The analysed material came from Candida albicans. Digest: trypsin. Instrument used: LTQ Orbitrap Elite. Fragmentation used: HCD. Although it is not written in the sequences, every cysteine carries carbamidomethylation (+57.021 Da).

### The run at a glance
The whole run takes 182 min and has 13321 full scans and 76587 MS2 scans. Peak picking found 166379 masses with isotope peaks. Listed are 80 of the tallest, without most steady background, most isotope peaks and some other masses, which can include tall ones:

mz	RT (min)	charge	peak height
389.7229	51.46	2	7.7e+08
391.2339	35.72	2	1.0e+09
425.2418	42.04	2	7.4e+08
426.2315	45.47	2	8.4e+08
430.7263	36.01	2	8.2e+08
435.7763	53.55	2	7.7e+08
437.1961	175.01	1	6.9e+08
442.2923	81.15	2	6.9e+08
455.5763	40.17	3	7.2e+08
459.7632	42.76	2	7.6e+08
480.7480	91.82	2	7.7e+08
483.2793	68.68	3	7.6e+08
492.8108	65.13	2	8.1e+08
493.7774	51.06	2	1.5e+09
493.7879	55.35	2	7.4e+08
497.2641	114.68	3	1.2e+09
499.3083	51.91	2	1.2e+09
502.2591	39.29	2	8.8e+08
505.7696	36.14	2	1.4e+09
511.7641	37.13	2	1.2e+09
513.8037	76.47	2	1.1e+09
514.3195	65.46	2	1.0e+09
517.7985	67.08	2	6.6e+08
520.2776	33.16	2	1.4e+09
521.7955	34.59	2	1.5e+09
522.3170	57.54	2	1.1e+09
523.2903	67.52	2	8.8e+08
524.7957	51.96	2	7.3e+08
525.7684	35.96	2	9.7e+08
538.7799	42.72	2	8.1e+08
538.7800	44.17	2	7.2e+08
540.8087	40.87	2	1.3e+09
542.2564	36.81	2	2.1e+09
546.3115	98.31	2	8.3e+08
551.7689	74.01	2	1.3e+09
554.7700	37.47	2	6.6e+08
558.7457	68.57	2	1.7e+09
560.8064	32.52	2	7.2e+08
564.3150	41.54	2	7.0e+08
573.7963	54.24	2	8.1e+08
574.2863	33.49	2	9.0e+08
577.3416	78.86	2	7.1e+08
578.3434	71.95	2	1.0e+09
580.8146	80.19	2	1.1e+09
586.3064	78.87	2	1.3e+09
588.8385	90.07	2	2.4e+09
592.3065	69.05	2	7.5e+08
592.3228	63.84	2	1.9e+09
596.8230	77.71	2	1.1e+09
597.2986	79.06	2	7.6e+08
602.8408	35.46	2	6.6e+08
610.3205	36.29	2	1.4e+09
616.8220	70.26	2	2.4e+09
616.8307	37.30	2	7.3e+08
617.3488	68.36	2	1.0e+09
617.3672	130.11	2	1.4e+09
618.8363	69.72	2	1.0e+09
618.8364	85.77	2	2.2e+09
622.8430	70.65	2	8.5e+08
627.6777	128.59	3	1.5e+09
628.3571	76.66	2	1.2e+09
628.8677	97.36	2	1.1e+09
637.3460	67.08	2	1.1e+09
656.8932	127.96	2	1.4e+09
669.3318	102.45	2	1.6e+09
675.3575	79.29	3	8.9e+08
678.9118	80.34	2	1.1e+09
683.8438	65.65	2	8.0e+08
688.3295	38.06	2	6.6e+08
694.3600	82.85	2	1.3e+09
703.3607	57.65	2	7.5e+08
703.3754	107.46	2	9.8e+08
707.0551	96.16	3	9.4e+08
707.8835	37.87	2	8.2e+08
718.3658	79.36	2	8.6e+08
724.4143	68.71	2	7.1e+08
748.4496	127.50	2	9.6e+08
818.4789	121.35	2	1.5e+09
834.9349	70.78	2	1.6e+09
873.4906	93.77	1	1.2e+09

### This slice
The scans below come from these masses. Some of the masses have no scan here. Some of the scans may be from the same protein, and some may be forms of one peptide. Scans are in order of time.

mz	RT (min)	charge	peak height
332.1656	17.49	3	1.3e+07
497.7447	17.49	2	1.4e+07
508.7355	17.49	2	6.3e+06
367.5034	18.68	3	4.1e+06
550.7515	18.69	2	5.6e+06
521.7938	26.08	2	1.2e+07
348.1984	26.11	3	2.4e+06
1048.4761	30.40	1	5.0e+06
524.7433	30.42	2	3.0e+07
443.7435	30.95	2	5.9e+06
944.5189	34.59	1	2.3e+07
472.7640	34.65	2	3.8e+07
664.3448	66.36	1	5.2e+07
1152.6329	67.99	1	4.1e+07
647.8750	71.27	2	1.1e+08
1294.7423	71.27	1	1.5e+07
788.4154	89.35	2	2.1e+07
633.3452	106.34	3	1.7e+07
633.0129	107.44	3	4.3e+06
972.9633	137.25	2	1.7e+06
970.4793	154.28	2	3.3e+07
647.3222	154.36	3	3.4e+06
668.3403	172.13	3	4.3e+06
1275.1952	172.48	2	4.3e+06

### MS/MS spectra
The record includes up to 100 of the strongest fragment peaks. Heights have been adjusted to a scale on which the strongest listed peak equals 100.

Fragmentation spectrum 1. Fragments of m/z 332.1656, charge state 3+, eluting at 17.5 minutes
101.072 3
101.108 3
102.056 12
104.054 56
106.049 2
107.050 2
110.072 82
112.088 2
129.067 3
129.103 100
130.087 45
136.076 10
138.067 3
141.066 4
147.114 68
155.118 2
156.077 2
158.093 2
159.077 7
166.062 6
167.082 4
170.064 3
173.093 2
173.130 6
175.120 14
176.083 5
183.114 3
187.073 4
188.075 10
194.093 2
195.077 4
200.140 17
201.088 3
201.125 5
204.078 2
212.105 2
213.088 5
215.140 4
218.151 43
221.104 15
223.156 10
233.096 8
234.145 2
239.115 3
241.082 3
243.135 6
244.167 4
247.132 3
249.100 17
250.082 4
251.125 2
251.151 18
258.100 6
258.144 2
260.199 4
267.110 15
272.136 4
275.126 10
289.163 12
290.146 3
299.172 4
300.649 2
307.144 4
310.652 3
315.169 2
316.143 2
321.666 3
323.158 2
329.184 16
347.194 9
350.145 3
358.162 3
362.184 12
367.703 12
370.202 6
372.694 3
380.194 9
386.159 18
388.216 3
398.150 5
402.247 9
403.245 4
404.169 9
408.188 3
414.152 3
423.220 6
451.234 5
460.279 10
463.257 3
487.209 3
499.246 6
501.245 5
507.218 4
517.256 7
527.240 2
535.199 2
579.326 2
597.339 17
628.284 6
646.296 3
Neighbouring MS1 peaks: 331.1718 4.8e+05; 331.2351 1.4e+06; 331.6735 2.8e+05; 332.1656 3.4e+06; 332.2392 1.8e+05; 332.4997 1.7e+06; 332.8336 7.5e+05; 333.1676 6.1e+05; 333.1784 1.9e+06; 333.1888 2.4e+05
Candidate sequences:
* MEHHLEAK (0.99)
Source protein: Malate synthase (MLS1, Q5APD2)
Fragment ions: 147.114 = y1, 218.151 = y2, 347.194 = y3, 460.279 = y4, 597.339 = y5, 299.172 = y5²⁺, 367.703 = y6²⁺, 398.150 = b3, 129.103 = y1-H2O, 130.087 = y1-NH3, 200.140 = y2-H2O, 201.125 = y2-NH3, 329.184 = y3-H2O, 579.326 = y5-H2O, 423.220 = y7-H2O²⁺, 233.096 = a2, 173.093 = int EA-CO, 201.088 = int EA, 215.140 = int LE-CO, 223.156 = int HL-CO, 239.115 = int EH-CO, 243.135 = int LE, 247.132 = int HH-CO, 249.100 = int EH-H2O, 251.151 = int HL, 267.110 = int EH, 275.126 = int HH, 362.184 = int HLE-H2O, 380.194 = int HLE, 386.159 = int EHH-H2O, 404.169 = int EHH, 451.234 = int HLEA, 517.256 = int EHHL, 101.108 = immonium K, 102.056 = immonium E, 104.054 = immonium M, 110.072 = immonium H

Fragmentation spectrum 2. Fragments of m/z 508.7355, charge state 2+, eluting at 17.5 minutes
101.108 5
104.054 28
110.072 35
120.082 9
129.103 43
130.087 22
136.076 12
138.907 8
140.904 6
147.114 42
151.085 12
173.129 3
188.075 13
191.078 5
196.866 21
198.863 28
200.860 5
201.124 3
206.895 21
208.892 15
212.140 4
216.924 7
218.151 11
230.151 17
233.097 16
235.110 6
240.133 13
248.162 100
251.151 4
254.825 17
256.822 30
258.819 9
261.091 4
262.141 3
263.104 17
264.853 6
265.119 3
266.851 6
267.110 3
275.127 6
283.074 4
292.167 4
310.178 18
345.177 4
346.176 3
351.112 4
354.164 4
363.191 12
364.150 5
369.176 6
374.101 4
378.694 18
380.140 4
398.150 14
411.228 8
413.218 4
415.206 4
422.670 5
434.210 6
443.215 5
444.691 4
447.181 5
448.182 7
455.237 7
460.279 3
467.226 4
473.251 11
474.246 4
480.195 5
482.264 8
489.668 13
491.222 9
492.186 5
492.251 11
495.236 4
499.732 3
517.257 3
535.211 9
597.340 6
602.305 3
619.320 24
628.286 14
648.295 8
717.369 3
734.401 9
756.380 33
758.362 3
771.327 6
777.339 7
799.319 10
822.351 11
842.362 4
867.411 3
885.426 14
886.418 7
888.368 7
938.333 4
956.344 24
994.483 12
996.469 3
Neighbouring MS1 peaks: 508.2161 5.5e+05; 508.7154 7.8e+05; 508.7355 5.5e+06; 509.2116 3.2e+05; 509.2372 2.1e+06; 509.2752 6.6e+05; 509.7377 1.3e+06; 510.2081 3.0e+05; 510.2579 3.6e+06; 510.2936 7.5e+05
Compared with scan 1, the neutral mass is about 21.98 Da heavier. Recurring here: scan 1's b3, y1 and y2. Moved by the same mass, divided by the ion's charge: scan 1's y3 to 369.176, y4 to 482.264, y5 to 619.320, y6²⁺ to 378.694.
Candidate sequences:
* MEHHLEAK plus a sodium ion in place of a proton (+21.982 Da), site not determined (0.90)
Source protein: Malate synthase (MLS1, Q5APD2)
Fragment ions: 147.114 = y1, 218.151 = y2, 369.176 = y3, 482.264 = y4, 619.320 = y5, 756.380 = y6, 378.694 = y6²⁺, 885.426 = y7, 443.215 = y7²⁺, 261.091 = b2, 398.150 = b3, 535.211 = b4, 648.295 = b5, 799.319 = b6, 129.103 = y1-H2O, 130.087 = y1-NH3, 201.124 = y2-NH3, 867.411 = y7-H2O, 434.210 = y7-H2O²⁺, 380.140 = b3-H2O, 233.097 = a2, 771.327 = a6, 499.732 = p-H2O²⁺, 517.257 = int EHHL, 101.108 = immonium K, 104.054 = immonium M, 110.072 = immonium H

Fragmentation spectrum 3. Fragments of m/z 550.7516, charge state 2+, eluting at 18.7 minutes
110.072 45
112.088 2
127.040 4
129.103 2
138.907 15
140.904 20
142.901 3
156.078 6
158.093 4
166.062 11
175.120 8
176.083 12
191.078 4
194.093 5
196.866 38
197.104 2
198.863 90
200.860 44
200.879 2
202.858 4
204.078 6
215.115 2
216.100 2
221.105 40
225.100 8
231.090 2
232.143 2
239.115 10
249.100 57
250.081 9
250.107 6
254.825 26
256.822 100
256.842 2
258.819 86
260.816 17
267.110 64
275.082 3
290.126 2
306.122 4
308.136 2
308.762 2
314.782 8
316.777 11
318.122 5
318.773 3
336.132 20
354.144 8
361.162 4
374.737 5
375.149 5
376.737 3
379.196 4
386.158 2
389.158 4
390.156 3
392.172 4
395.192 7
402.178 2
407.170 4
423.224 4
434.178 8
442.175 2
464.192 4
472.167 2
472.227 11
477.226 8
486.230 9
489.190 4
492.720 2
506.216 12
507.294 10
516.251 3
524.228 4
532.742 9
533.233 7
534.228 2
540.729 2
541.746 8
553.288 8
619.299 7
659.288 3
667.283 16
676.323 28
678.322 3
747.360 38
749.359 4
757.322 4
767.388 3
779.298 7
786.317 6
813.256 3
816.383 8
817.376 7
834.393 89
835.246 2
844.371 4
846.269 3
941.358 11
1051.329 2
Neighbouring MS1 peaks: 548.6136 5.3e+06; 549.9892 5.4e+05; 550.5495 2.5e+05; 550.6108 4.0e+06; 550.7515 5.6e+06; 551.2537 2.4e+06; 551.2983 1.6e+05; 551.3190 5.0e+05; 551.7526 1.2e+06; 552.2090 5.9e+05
Candidate sequences:
* EHSAGLNCGR (0.99)
Source protein: Malate synthase (MLS1, Q5APD2)
Fragment ions: 175.120 = y1, 232.143 = y2, 392.172 = y3, 506.216 = y4, 619.299 = y5, 676.323 = y6, 747.360 = y7, 834.393 = y8, 486.230 = y9²⁺, 267.110 = b2, 354.144 = b3, 158.093 = y1-NH3, 215.115 = y2-NH3, 375.149 = y3-NH3, 489.190 = y4-NH3, 816.383 = y8-H2O, 477.226 = y9-H2O²⁺, 249.100 = b2-H2O, 336.132 = b3-H2O, 407.170 = b4-H2O, 464.192 = b5-H2O, 239.115 = a2, 541.746 = p-H2O²⁺, 216.100 = int SAG, 110.072 = immonium H, 112.088 = immonium R-NH3

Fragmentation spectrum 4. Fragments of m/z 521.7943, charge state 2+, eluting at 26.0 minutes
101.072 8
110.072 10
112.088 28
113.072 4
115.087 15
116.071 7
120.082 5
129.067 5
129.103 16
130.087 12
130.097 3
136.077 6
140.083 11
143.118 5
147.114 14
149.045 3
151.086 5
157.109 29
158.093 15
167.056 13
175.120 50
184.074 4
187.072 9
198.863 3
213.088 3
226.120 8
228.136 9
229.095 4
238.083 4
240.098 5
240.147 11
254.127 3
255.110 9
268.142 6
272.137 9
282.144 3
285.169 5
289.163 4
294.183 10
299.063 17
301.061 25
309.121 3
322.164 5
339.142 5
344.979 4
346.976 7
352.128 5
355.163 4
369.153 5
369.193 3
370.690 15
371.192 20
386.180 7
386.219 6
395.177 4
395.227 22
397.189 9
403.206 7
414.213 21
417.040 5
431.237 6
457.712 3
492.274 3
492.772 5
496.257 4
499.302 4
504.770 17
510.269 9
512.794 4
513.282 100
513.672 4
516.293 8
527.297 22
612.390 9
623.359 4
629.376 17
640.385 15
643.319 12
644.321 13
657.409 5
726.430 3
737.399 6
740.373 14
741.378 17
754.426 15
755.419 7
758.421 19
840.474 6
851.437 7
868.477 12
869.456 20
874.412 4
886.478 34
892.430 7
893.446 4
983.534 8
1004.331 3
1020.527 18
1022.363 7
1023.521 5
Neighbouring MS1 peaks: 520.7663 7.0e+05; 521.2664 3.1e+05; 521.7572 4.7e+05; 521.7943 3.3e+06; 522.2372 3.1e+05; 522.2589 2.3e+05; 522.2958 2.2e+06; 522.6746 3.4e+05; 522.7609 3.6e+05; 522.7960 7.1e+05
Candidate sequences:
* RQELLNNR (0.99)
Source protein: Malate synthase (MLS1, Q5APD2)
Fragment ions: 175.120 = y1, 289.163 = y2, 403.206 = y3, 516.293 = y4, 629.376 = y5, 758.421 = y6, 886.478 = y7, 285.169 = b2, 414.213 = b3, 527.297 = b4, 640.385 = b5, 754.426 = b6, 868.477 = b7, 157.109 = y1-H2O, 158.093 = y1-NH3, 272.137 = y2-NH3, 386.180 = y3-NH3, 869.456 = y7-NH3, 268.142 = b2-NH3, 397.189 = b3-NH3, 510.269 = b4-NH3, 623.359 = b5-NH3, 737.399 = b6-NH3, 851.437 = b7-NH3, 386.219 = a3, 499.302 = a4, 612.390 = a5, 726.430 = a6, 840.474 = a7, 512.794 = p-H2O²⁺, 513.282 = p-NH3²⁺, 228.136 = int LN, 229.095 = int NN, 371.192 = int QEL, 101.072 = immonium Q, 112.088 = immonium R-NH3

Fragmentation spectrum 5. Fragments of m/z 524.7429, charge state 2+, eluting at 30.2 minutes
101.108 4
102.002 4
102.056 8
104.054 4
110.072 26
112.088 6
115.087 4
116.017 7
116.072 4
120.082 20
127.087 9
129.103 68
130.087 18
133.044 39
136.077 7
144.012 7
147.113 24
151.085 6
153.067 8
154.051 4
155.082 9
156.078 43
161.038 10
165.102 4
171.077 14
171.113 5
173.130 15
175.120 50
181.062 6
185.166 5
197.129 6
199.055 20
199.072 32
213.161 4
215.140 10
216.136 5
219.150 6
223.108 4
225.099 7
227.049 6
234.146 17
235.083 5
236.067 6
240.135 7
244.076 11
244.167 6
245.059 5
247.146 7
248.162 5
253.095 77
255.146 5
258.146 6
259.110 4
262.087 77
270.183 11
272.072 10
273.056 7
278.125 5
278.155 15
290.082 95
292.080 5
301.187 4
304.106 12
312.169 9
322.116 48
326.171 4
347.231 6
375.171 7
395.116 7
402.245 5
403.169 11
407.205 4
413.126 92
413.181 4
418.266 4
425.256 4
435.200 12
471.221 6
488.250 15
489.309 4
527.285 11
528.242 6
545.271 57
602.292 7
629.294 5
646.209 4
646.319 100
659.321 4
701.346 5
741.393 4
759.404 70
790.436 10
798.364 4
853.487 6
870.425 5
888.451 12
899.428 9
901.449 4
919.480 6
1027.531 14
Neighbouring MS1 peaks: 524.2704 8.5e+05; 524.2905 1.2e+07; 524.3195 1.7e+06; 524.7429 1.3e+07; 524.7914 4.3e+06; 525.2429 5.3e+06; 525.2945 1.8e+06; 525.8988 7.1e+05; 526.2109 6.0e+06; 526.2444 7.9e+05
Candidate sequences:
* CEITGPTDR (0.99)
Source protein: Malate synthase (MLS1, Q5APD2)
Fragment ions: 175.120 = y1, 488.250 = y4, 545.271 = y5, 646.319 = y6, 759.404 = y7, 888.451 = y8, 290.082 = b2, 403.169 = b3, 471.221 = y4-NH3, 528.242 = y5-NH3, 629.294 = y6-NH3, 741.393 = y7-H2O, 272.072 = b2-H2O, 133.044 = a1, 262.087 = a2, 375.171 = a3, 102.056 = immonium E, 112.088 = immonium R-NH3

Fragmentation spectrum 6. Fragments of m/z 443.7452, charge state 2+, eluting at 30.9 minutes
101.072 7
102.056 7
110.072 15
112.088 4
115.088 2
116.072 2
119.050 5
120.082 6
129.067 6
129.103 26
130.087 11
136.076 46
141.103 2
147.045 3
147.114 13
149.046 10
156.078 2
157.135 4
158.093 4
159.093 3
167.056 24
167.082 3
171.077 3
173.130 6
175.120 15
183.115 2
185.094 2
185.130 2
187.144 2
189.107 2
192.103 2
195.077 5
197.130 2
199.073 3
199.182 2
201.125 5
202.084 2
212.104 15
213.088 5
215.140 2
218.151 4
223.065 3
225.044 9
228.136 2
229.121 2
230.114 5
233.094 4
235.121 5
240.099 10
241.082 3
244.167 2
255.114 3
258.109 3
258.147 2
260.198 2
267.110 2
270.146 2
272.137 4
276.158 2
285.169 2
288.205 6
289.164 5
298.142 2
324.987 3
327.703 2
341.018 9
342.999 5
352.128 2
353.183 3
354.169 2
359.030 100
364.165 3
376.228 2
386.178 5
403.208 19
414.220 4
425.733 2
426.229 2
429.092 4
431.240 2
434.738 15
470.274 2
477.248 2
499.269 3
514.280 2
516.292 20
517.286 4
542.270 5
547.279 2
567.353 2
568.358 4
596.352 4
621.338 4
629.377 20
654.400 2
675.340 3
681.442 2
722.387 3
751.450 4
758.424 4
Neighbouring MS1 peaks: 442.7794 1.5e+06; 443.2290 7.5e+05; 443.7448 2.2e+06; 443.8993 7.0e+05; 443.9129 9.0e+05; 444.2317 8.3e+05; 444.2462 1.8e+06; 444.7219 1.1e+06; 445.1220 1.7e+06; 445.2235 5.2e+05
Compared with scan 4, this peptide measures about 156.10 Da lighter. Shared peaks include scan 4's y1, y2, y3, y4, y5 and y6. Shifted by that mass: that scan's b3 to 258.109 (b2 here).
Candidate sequences:
* QELLNNR (0.99)
Source protein: Malate synthase (MLS1, Q5APD2)
Fragment ions: 175.120 = y1, 289.164 = y2, 403.208 = y3, 516.292 = y4, 629.377 = y5, 758.424 = y6, 258.109 = b2, 158.093 = y1-NH3, 272.137 = y2-NH3, 386.178 = y3-NH3, 499.269 = y4-NH3, 240.099 = b2-H2O, 241.082 = b2-NH3, 353.183 = b3-H2O, 354.169 = b3-NH3, 101.072 = a1, 230.114 = a2, 434.738 = p-H2O²⁺, 102.056 = immonium E, 112.088 = immonium R-NH3

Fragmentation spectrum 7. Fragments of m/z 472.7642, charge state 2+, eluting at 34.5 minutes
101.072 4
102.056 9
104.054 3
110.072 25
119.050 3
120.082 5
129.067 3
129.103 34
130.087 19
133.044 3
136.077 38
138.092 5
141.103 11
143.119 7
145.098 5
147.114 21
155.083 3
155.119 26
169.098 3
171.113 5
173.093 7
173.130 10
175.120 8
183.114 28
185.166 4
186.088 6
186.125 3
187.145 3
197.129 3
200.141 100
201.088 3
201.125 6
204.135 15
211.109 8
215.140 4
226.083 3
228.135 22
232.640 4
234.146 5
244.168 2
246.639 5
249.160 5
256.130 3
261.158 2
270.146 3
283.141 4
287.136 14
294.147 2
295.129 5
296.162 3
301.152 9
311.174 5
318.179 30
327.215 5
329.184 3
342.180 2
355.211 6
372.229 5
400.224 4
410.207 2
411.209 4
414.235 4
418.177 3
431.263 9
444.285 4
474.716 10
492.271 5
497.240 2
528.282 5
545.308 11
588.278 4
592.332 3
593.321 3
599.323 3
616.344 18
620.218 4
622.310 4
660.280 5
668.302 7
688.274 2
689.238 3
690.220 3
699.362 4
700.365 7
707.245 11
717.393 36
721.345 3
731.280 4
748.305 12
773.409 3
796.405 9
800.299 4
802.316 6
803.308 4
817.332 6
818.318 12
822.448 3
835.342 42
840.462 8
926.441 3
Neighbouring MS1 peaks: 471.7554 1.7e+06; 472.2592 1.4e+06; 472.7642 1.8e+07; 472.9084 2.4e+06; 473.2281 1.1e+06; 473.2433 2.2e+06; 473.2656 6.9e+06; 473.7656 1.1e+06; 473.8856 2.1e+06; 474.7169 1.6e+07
Candidate sequences:
* NLTANINGK (0.99)
Source protein: Malate synthase (MLS1, Q5APD2)
Fragment ions: 147.114 = y1, 204.135 = y2, 318.179 = y3, 431.263 = y4, 545.308 = y5, 616.344 = y6, 717.393 = y7, 228.135 = b2, 329.184 = b3, 400.224 = b4, 129.103 = y1-H2O, 130.087 = y1-NH3, 186.125 = y2-H2O, 301.152 = y3-NH3, 414.235 = y4-NH3, 528.282 = y5-NH3, 599.323 = y6-NH3, 700.365 = y7-NH3, 211.109 = b2-NH3, 311.174 = b3-H2O, 497.240 = b5-NH3, 200.141 = a2, 372.229 = a4, 287.136 = int TAN, 342.180 = int NIN

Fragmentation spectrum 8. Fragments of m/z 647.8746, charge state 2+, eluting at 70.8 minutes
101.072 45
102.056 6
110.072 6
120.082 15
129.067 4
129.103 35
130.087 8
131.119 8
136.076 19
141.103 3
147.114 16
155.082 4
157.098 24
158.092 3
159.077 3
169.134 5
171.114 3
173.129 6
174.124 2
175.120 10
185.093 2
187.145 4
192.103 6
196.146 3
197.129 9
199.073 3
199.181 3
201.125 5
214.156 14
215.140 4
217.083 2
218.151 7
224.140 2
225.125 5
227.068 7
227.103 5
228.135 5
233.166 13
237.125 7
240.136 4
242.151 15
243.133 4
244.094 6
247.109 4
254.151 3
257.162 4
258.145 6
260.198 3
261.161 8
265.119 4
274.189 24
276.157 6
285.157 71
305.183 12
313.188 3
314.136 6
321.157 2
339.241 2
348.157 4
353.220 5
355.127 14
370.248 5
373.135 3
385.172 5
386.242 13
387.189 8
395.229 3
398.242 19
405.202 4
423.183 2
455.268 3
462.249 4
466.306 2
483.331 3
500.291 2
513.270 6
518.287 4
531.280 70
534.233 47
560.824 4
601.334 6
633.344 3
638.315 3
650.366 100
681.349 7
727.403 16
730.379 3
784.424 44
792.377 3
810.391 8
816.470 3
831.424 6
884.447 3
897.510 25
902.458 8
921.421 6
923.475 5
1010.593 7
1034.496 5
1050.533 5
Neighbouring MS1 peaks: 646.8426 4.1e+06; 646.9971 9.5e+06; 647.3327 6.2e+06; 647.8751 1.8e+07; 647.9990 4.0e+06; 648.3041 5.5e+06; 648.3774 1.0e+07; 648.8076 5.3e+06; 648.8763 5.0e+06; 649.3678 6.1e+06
Candidate sequences:
* GVQILGPVPESAK (0.99)
Source protein: Malate synthase (MLS1, Q5APD2)
Fragment ions: 147.114 = y1, 218.151 = y2, 305.183 = y3, 531.280 = y5, 727.403 = y7, 784.424 = y8, 897.510 = y9, 1010.593 = y10, 157.098 = b2, 285.157 = b3, 398.242 = b4, 130.087 = y1-NH3, 201.125 = y2-NH3, 513.270 = y5-H2O, 560.824 = y11-H2O²⁺, 129.103 = a2, 257.162 = a3, 370.248 = a4, 254.151 = int GPV, 314.136 = int PES, 385.172 = int PESA, 101.072 = immonium Q, 102.056 = immonium E

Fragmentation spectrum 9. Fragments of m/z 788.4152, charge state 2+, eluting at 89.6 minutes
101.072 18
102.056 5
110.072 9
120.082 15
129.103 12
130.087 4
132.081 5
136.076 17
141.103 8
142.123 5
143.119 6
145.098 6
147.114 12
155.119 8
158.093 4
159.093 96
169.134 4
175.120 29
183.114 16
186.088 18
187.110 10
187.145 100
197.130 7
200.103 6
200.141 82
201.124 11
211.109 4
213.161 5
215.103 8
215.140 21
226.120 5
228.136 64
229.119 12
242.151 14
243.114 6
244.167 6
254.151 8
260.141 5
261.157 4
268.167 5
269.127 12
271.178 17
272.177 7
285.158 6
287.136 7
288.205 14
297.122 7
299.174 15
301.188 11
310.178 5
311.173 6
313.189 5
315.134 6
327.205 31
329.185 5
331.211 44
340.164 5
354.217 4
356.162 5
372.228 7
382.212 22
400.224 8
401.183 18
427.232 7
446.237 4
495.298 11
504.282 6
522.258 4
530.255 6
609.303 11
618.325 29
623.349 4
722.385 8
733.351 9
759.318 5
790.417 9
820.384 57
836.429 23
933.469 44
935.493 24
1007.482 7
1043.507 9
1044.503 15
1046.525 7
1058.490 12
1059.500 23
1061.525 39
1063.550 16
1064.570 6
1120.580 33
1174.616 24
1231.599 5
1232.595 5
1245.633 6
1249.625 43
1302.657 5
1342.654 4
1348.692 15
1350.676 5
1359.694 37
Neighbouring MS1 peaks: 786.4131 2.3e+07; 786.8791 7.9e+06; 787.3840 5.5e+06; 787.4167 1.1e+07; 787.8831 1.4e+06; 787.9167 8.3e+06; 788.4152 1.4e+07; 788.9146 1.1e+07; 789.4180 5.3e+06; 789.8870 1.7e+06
Candidate sequences:
* NLVEGQVNLYDGVR (0.99)
Source protein: Malate synthase (MLS1, Q5APD2)
Fragment ions: 175.120 = y1, 331.211 = y3, 446.237 = y4, 609.303 = y5, 722.385 = y6, 836.429 = y7, 935.493 = y8, 1063.550 = y9, 1120.580 = y10, 1249.625 = y11, 1348.692 = y12, 228.136 = b2, 327.205 = b3, 158.093 = y1-NH3, 1046.525 = y9-NH3, 1232.595 = y11-NH3, 211.109 = b2-NH3, 310.178 = b3-NH3, 200.141 = a2, 285.158 = int GQV, 297.122 = int EGQ-H2O, 315.134 = int EGQ, 101.072 = immonium Q, 102.056 = immonium E, 136.076 = immonium Y
Probably co-isolated: TIGGALQISDNSELR [z=2] - 215.140 = b2, 288.205 = y2, 329.185 = b4, 400.224 = b5, 504.282 = y4, 618.325 = y5, 733.351 = y6, 820.384 = y7, 933.469 = y8, 1061.525 = y9, 1174.616 = y10, 1359.694 = y13

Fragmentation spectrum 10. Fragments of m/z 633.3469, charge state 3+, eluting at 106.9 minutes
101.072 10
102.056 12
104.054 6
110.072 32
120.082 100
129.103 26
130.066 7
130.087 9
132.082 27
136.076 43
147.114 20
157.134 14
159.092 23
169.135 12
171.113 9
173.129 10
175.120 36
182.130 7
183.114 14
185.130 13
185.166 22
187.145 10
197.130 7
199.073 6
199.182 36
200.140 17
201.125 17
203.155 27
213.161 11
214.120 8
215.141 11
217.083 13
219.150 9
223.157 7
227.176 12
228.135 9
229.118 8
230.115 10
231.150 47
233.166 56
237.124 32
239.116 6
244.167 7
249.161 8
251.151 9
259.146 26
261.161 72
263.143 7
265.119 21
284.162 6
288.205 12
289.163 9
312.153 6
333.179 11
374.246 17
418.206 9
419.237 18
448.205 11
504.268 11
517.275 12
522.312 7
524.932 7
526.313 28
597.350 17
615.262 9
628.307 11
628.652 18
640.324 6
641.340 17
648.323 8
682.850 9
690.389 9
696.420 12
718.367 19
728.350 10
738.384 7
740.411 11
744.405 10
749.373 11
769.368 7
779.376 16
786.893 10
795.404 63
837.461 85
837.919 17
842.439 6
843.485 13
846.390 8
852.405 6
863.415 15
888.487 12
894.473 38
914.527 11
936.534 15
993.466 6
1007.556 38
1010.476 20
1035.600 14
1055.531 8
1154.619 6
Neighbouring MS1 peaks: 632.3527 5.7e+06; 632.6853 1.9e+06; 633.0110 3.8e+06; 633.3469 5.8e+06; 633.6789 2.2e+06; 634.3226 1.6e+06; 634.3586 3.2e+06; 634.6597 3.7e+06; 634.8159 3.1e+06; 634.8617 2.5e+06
Candidate sequences:
* HIFNQETLAFVATLHR at M+1 (0.95)
Source protein: Malate synthase (MLS1, Q5APD2)
Fragment ions: 175.120 = y1, 526.313 = y4, 597.350 = y5, 696.420 = y6, 843.485 = y7, 914.527 = y8, 251.151 = b2, 640.324 = b5, 769.368 = b6, 312.153 = b5-NH3²⁺, 852.405 = b7-H2O, 223.157 = a2, 101.072 = immonium Q, 102.056 = immonium E, 110.072 = immonium H, 120.082 = immonium F

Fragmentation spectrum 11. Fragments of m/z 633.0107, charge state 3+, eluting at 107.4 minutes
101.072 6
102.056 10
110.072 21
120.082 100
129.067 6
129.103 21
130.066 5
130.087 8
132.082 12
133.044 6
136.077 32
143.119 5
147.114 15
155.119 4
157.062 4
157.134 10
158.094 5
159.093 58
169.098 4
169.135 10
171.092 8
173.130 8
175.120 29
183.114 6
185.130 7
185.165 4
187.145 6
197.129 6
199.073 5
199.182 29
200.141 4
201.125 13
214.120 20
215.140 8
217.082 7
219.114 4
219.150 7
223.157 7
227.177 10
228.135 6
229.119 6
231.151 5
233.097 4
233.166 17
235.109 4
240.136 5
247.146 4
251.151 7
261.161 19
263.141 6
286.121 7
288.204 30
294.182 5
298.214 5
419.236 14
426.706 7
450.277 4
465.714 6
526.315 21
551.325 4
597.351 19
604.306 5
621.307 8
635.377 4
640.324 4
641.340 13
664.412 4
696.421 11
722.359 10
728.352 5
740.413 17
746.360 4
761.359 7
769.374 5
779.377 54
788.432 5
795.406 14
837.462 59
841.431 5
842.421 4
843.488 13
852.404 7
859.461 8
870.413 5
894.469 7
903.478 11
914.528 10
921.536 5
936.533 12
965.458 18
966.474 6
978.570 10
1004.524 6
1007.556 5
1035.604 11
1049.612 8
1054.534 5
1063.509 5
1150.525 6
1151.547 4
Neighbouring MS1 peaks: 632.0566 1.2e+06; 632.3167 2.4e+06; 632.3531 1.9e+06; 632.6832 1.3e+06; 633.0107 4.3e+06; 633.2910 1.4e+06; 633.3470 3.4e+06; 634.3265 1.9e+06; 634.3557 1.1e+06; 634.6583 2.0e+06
Candidate sequences:
* HIFNQETLAFVATLHR (0.98)
Source protein: Malate synthase (MLS1, Q5APD2)
Fragment ions: 175.120 = y1, 526.315 = y4, 597.351 = y5, 696.421 = y6, 843.488 = y7, 914.528 = y8, 251.151 = b2, 640.324 = b5, 769.374 = b6, 870.413 = b7, 1054.534 = b9, 158.094 = y1-NH3, 852.404 = b7-H2O, 426.706 = b7-H2O²⁺, 966.474 = b8-NH3, 223.157 = a2, 842.421 = a7, 101.072 = immonium Q, 102.056 = immonium E, 110.072 = immonium H, 120.082 = immonium F
Probably co-isolated: LLDTDTSIVVPVDTHIR [z=3] - 227.177 = b2, 288.204 = y2, 641.340 = y5, 740.413 = y6, 746.360 = b7, 837.462 = y7, 936.533 = y8, 1035.604 = y9

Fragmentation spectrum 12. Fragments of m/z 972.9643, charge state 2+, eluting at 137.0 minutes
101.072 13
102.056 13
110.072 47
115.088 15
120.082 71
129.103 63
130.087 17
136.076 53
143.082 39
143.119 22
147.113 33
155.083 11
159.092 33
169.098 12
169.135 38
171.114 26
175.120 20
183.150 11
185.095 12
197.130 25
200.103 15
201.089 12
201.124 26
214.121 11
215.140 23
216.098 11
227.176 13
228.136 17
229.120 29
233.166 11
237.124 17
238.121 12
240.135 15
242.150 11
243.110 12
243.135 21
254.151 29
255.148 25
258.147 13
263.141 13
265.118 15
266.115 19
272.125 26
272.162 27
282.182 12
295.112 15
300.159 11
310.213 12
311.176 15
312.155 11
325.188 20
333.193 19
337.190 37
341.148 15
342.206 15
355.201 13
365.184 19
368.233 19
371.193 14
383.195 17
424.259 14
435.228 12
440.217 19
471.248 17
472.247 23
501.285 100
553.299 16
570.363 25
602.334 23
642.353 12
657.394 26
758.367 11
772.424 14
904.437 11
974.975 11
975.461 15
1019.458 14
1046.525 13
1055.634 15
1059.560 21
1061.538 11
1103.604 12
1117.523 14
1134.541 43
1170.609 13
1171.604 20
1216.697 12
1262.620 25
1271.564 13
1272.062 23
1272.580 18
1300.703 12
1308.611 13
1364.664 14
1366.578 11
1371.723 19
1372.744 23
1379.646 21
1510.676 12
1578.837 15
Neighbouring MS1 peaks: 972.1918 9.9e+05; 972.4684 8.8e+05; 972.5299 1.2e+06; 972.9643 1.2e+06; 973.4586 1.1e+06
Candidate sequences:
* VATYMADFEDSLTPAWK (0.99)
Source protein: Malate synthase (MLS1, Q5APD2)
Fragment ions: 147.113 = y1, 333.193 = y2, 501.285 = y4, 602.334 = y5, 1046.525 = y9, 1308.611 = y11, 1379.646 = y12, 1510.676 = y13, 171.114 = b2, 272.162 = b3, 435.228 = b4, 129.103 = y1-H2O, 130.087 = y1-NH3, 254.151 = b3-H2O, 143.119 = a2, 102.056 = immonium E, 120.082 = immonium F, 136.076 = immonium Y, 159.092 = immonium W

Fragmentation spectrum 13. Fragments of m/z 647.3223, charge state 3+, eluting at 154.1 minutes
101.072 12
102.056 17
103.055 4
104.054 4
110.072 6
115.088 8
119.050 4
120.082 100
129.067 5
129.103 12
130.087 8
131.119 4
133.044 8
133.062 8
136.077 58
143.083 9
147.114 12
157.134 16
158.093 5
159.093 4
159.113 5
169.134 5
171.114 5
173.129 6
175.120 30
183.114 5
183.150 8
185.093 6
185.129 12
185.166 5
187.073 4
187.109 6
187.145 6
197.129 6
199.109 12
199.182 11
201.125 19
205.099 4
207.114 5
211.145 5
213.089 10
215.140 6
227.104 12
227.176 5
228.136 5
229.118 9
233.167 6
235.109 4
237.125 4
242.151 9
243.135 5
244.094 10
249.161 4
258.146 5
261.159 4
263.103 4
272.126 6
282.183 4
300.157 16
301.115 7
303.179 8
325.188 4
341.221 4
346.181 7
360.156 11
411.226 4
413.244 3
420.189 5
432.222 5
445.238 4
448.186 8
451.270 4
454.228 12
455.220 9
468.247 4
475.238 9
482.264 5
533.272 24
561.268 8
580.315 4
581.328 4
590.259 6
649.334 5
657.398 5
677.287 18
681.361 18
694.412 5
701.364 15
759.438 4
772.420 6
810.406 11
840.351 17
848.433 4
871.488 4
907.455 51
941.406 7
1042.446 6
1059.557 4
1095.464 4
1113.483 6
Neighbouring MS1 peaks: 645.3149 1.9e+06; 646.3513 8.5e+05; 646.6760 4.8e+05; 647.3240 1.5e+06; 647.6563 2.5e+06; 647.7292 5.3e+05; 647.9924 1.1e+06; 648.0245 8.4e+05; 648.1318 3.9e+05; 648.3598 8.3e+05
Candidate sequences:
* DQGFLPDFLPETEYIR (0.99)
Source protein: Malate synthase (MLS1, Q5APD2)
Fragment ions: 175.120 = y1, 451.270 = y3, 580.315 = y4, 681.361 = y5, 810.406 = y6, 907.455 = y7, 454.228 = y7²⁺, 244.094 = b2, 301.115 = b3, 448.186 = b4, 561.268 = b5, 158.093 = y1-NH3, 420.189 = a4, 533.272 = a5, 360.156 = int PDF, 101.072 = immonium Q, 102.056 = immonium E, 120.082 = immonium F, 136.077 = immonium Y

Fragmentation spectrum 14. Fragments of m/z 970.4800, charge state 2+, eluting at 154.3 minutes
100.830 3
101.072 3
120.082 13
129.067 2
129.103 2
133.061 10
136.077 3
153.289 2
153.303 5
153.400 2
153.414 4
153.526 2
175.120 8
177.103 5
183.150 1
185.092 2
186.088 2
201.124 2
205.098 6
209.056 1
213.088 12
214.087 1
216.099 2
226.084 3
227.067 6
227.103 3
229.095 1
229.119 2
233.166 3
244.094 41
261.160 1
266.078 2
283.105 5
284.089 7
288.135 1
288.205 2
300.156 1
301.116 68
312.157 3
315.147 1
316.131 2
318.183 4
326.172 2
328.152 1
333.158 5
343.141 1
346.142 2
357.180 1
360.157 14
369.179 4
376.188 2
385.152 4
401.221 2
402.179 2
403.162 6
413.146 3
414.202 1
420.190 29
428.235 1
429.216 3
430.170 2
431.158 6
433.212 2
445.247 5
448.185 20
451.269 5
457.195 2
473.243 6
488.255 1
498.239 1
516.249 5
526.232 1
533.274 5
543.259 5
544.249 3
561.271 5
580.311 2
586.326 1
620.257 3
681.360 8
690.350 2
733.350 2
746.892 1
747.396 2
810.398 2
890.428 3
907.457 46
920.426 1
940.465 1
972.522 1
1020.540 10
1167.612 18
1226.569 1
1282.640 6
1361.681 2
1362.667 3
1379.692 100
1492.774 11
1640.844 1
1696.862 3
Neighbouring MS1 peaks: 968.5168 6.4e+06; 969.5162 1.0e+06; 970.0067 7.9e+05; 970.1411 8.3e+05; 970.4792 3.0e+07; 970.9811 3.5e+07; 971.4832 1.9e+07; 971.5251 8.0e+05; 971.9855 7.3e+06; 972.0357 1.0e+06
Same neutral mass as scan 13, at another charge and at about the same time. The peaks in common include scan 13's b4, b5, y1, y3, y4, y5, y6 and y7.
Candidate sequences:
* DQGFLPDFLPETEYIR (0.99)
Source protein: Malate synthase (MLS1, Q5APD2)
Fragment ions: 175.120 = y1, 288.205 = y2, 451.269 = y3, 580.311 = y4, 681.360 = y5, 810.398 = y6, 907.457 = y7, 1020.540 = y8, 1167.612 = y9, 1282.640 = y10, 1379.692 = y11, 690.350 = y11²⁺, 1492.774 = y12, 746.892 = y12²⁺, 1696.862 = y14, 244.094 = b2, 301.116 = b3, 448.185 = b4, 561.271 = b5, 920.426 = b8, 890.428 = y7-NH3, 1361.681 = y11-H2O, 1362.667 = y11-NH3, 226.084 = b2-H2O, 227.067 = b2-NH3, 283.105 = b3-H2O, 284.089 = b3-NH3, 430.170 = b4-H2O, 431.158 = b4-NH3, 543.259 = b5-H2O, 544.249 = b5-NH3, 216.099 = a2, 420.190 = a4, 533.274 = a5, 177.103 = int GF-CO, 185.092 = int PD-CO, 186.088 = int QG, 205.098 = int GF, 213.088 = int PD, 227.103 = int PE, 233.166 = int FL-CO, 261.160 = int FL, 318.183 = int GFL, 326.172 = int LPD, 328.152 = int PET, 333.158 = int QGF, 360.157 = int PDF, 376.188 = int DFL, 457.195 = int PETE, 473.243 = int FLPD, 620.257 = int PETEY, 101.072 = immonium Q, 120.082 = immonium F, 136.077 = immonium Y, 747.396 = y12²⁺ 13C

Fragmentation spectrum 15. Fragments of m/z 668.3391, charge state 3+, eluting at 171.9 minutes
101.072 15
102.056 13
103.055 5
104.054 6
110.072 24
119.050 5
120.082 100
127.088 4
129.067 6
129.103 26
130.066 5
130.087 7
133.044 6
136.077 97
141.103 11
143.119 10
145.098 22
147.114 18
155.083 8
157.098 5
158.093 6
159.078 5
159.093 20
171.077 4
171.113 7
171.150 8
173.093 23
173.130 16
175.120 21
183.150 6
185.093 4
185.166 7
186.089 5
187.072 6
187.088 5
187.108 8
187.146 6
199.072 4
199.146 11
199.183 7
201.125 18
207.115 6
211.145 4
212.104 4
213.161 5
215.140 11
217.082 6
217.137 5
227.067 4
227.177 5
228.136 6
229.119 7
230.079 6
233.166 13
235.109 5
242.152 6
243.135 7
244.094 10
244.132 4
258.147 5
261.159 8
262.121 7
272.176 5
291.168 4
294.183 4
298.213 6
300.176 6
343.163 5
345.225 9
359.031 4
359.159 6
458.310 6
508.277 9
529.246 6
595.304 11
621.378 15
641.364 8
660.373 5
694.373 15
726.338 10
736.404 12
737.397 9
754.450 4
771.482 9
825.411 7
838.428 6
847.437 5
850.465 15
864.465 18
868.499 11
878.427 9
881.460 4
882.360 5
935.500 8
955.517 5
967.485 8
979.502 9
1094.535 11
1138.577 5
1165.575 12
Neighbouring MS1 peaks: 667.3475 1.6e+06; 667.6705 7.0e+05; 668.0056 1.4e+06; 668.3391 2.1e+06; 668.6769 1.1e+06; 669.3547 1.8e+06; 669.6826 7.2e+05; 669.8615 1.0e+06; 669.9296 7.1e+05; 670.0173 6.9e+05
Candidate sequences:
* LWNDIFNYAQDYIGLR at M+2 (0.98)
Source protein: Malate synthase (MLS1, Q5APD2)
Fragment ions: 175.120 = y1, 345.225 = y3, 458.310 = y4, 621.378 = y5, 736.404 = y6, 864.465 = y7, 935.500 = y8, 300.176 = b2, 529.246 = b4, 158.093 = y1-NH3, 847.437 = y7-NH3, 272.176 = a2, 343.163 = int NDI, 101.072 = immonium Q, 120.082 = immonium F, 136.077 = immonium Y, 159.093 = immonium W

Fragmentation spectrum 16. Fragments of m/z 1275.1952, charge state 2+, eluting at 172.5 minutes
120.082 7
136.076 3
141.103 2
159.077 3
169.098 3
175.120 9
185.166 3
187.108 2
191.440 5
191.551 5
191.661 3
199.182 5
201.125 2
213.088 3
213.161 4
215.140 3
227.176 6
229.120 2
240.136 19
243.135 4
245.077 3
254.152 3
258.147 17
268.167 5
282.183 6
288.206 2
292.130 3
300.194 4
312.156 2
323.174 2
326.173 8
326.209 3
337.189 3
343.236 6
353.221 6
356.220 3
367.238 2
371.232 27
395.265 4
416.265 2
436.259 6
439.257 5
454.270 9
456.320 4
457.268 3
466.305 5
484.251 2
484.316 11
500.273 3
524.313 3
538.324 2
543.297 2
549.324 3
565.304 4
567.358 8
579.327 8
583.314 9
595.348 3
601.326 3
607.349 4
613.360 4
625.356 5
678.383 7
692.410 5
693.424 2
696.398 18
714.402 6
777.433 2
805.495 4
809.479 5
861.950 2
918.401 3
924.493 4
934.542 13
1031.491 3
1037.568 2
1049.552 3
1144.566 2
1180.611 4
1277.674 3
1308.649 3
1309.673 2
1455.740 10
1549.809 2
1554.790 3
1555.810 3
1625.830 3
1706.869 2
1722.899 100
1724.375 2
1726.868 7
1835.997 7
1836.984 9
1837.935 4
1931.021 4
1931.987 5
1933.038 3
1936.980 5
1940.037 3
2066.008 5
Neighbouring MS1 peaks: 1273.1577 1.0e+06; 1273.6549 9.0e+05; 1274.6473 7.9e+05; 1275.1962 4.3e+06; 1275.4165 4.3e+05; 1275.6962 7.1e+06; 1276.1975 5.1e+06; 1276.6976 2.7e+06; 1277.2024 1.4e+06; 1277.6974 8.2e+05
Candidate sequences:
* ASVLIETIPAVFQMDEIIYQLR (0.99)
Source protein: Malate synthase (MLS1, Q5APD2)
Fragment ions: 175.120 = y1, 288.206 = y2, 416.265 = y3, 579.327 = y4, 692.410 = y5, 805.495 = y6, 934.542 = y7, 1049.552 = y8, 1180.611 = y9, 1308.649 = y10, 1455.740 = y11, 1554.790 = y12, 1625.830 = y13, 1722.899 = y14, 861.950 = y14²⁺, 1835.997 = y15, 159.077 = b2, 258.147 = b3, 371.232 = b4, 484.316 = b5, 613.360 = b6, 714.402 = b7, 240.136 = b3-H2O, 353.221 = b4-H2O, 466.305 = b5-H2O, 595.348 = b6-H2O, 696.398 = b7-H2O, 809.479 = b8-H2O, 1726.868 = b16-H2O, 343.236 = a4, 456.320 = a5, 141.103 = int PA-CO, 169.098 = int PA, 185.166 = int VL-CO, 187.108 = int SV, 199.182 = int LI-CO, 213.161 = int VL, 215.140 = int TI, 227.176 = int LI, 243.135 = int IE, 245.077 = int DE, 268.167 = int PAV, 282.183 = int IPA, 292.130 = int YQ, 300.194 = int SVL, 356.220 = int LIE, 457.268 = int LIET, 543.297 = int PAVFQ, 120.082 = immonium F, 136.076 = immonium Y

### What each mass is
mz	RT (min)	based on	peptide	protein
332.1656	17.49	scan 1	MEHHLEAK	MLS1
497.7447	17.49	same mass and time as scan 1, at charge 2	MEHHLEAK	MLS1
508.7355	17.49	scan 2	MEHHLEAK and a sodium ion in place of a proton (+21.982 Da), position not fixed by the fragments	MLS1
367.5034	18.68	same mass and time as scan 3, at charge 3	EHSAGLNCGR	MLS1
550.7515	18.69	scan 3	EHSAGLNCGR	MLS1
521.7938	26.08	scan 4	RQELLNNR	MLS1
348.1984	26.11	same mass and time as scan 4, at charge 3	RQELLNNR	MLS1
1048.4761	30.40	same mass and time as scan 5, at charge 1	CEITGPTDR	MLS1
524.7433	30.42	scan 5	CEITGPTDR	MLS1
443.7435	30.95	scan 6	QELLNNR	MLS1
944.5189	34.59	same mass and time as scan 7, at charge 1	NLTANINGK	MLS1
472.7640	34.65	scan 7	NLTANINGK	MLS1
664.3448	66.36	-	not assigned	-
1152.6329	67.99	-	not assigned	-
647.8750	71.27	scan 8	GVQILGPVPESAK	MLS1
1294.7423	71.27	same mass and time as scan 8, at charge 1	GVQILGPVPESAK	MLS1
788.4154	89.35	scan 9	NLVEGQVNLYDGVR	MLS1
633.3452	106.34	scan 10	HIFNQETLAFVATLHR at M+1	MLS1
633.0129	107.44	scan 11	HIFNQETLAFVATLHR	MLS1
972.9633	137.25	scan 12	VATYMADFEDSLTPAWK	MLS1
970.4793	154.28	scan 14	DQGFLPDFLPETEYIR	MLS1
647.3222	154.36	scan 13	DQGFLPDFLPETEYIR	MLS1
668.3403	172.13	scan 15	LWNDIFNYAQDYIGLR at M+2	MLS1
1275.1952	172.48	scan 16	ASVLIETIPAVFQMDEIIYQLR	MLS1

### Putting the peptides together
- Scans 1, 2, 3, 4, 5, 6, 7, 8, 9, 10, 11, 12, 13, 14, 15 and 16: 13 peptides of Malate synthase (MLS1, Q5APD2). These scans cover residues 14-42, 48-55, 63-78, 97-105, 116-146, 148-156, 224-247 and 253-284 of its 551 residues.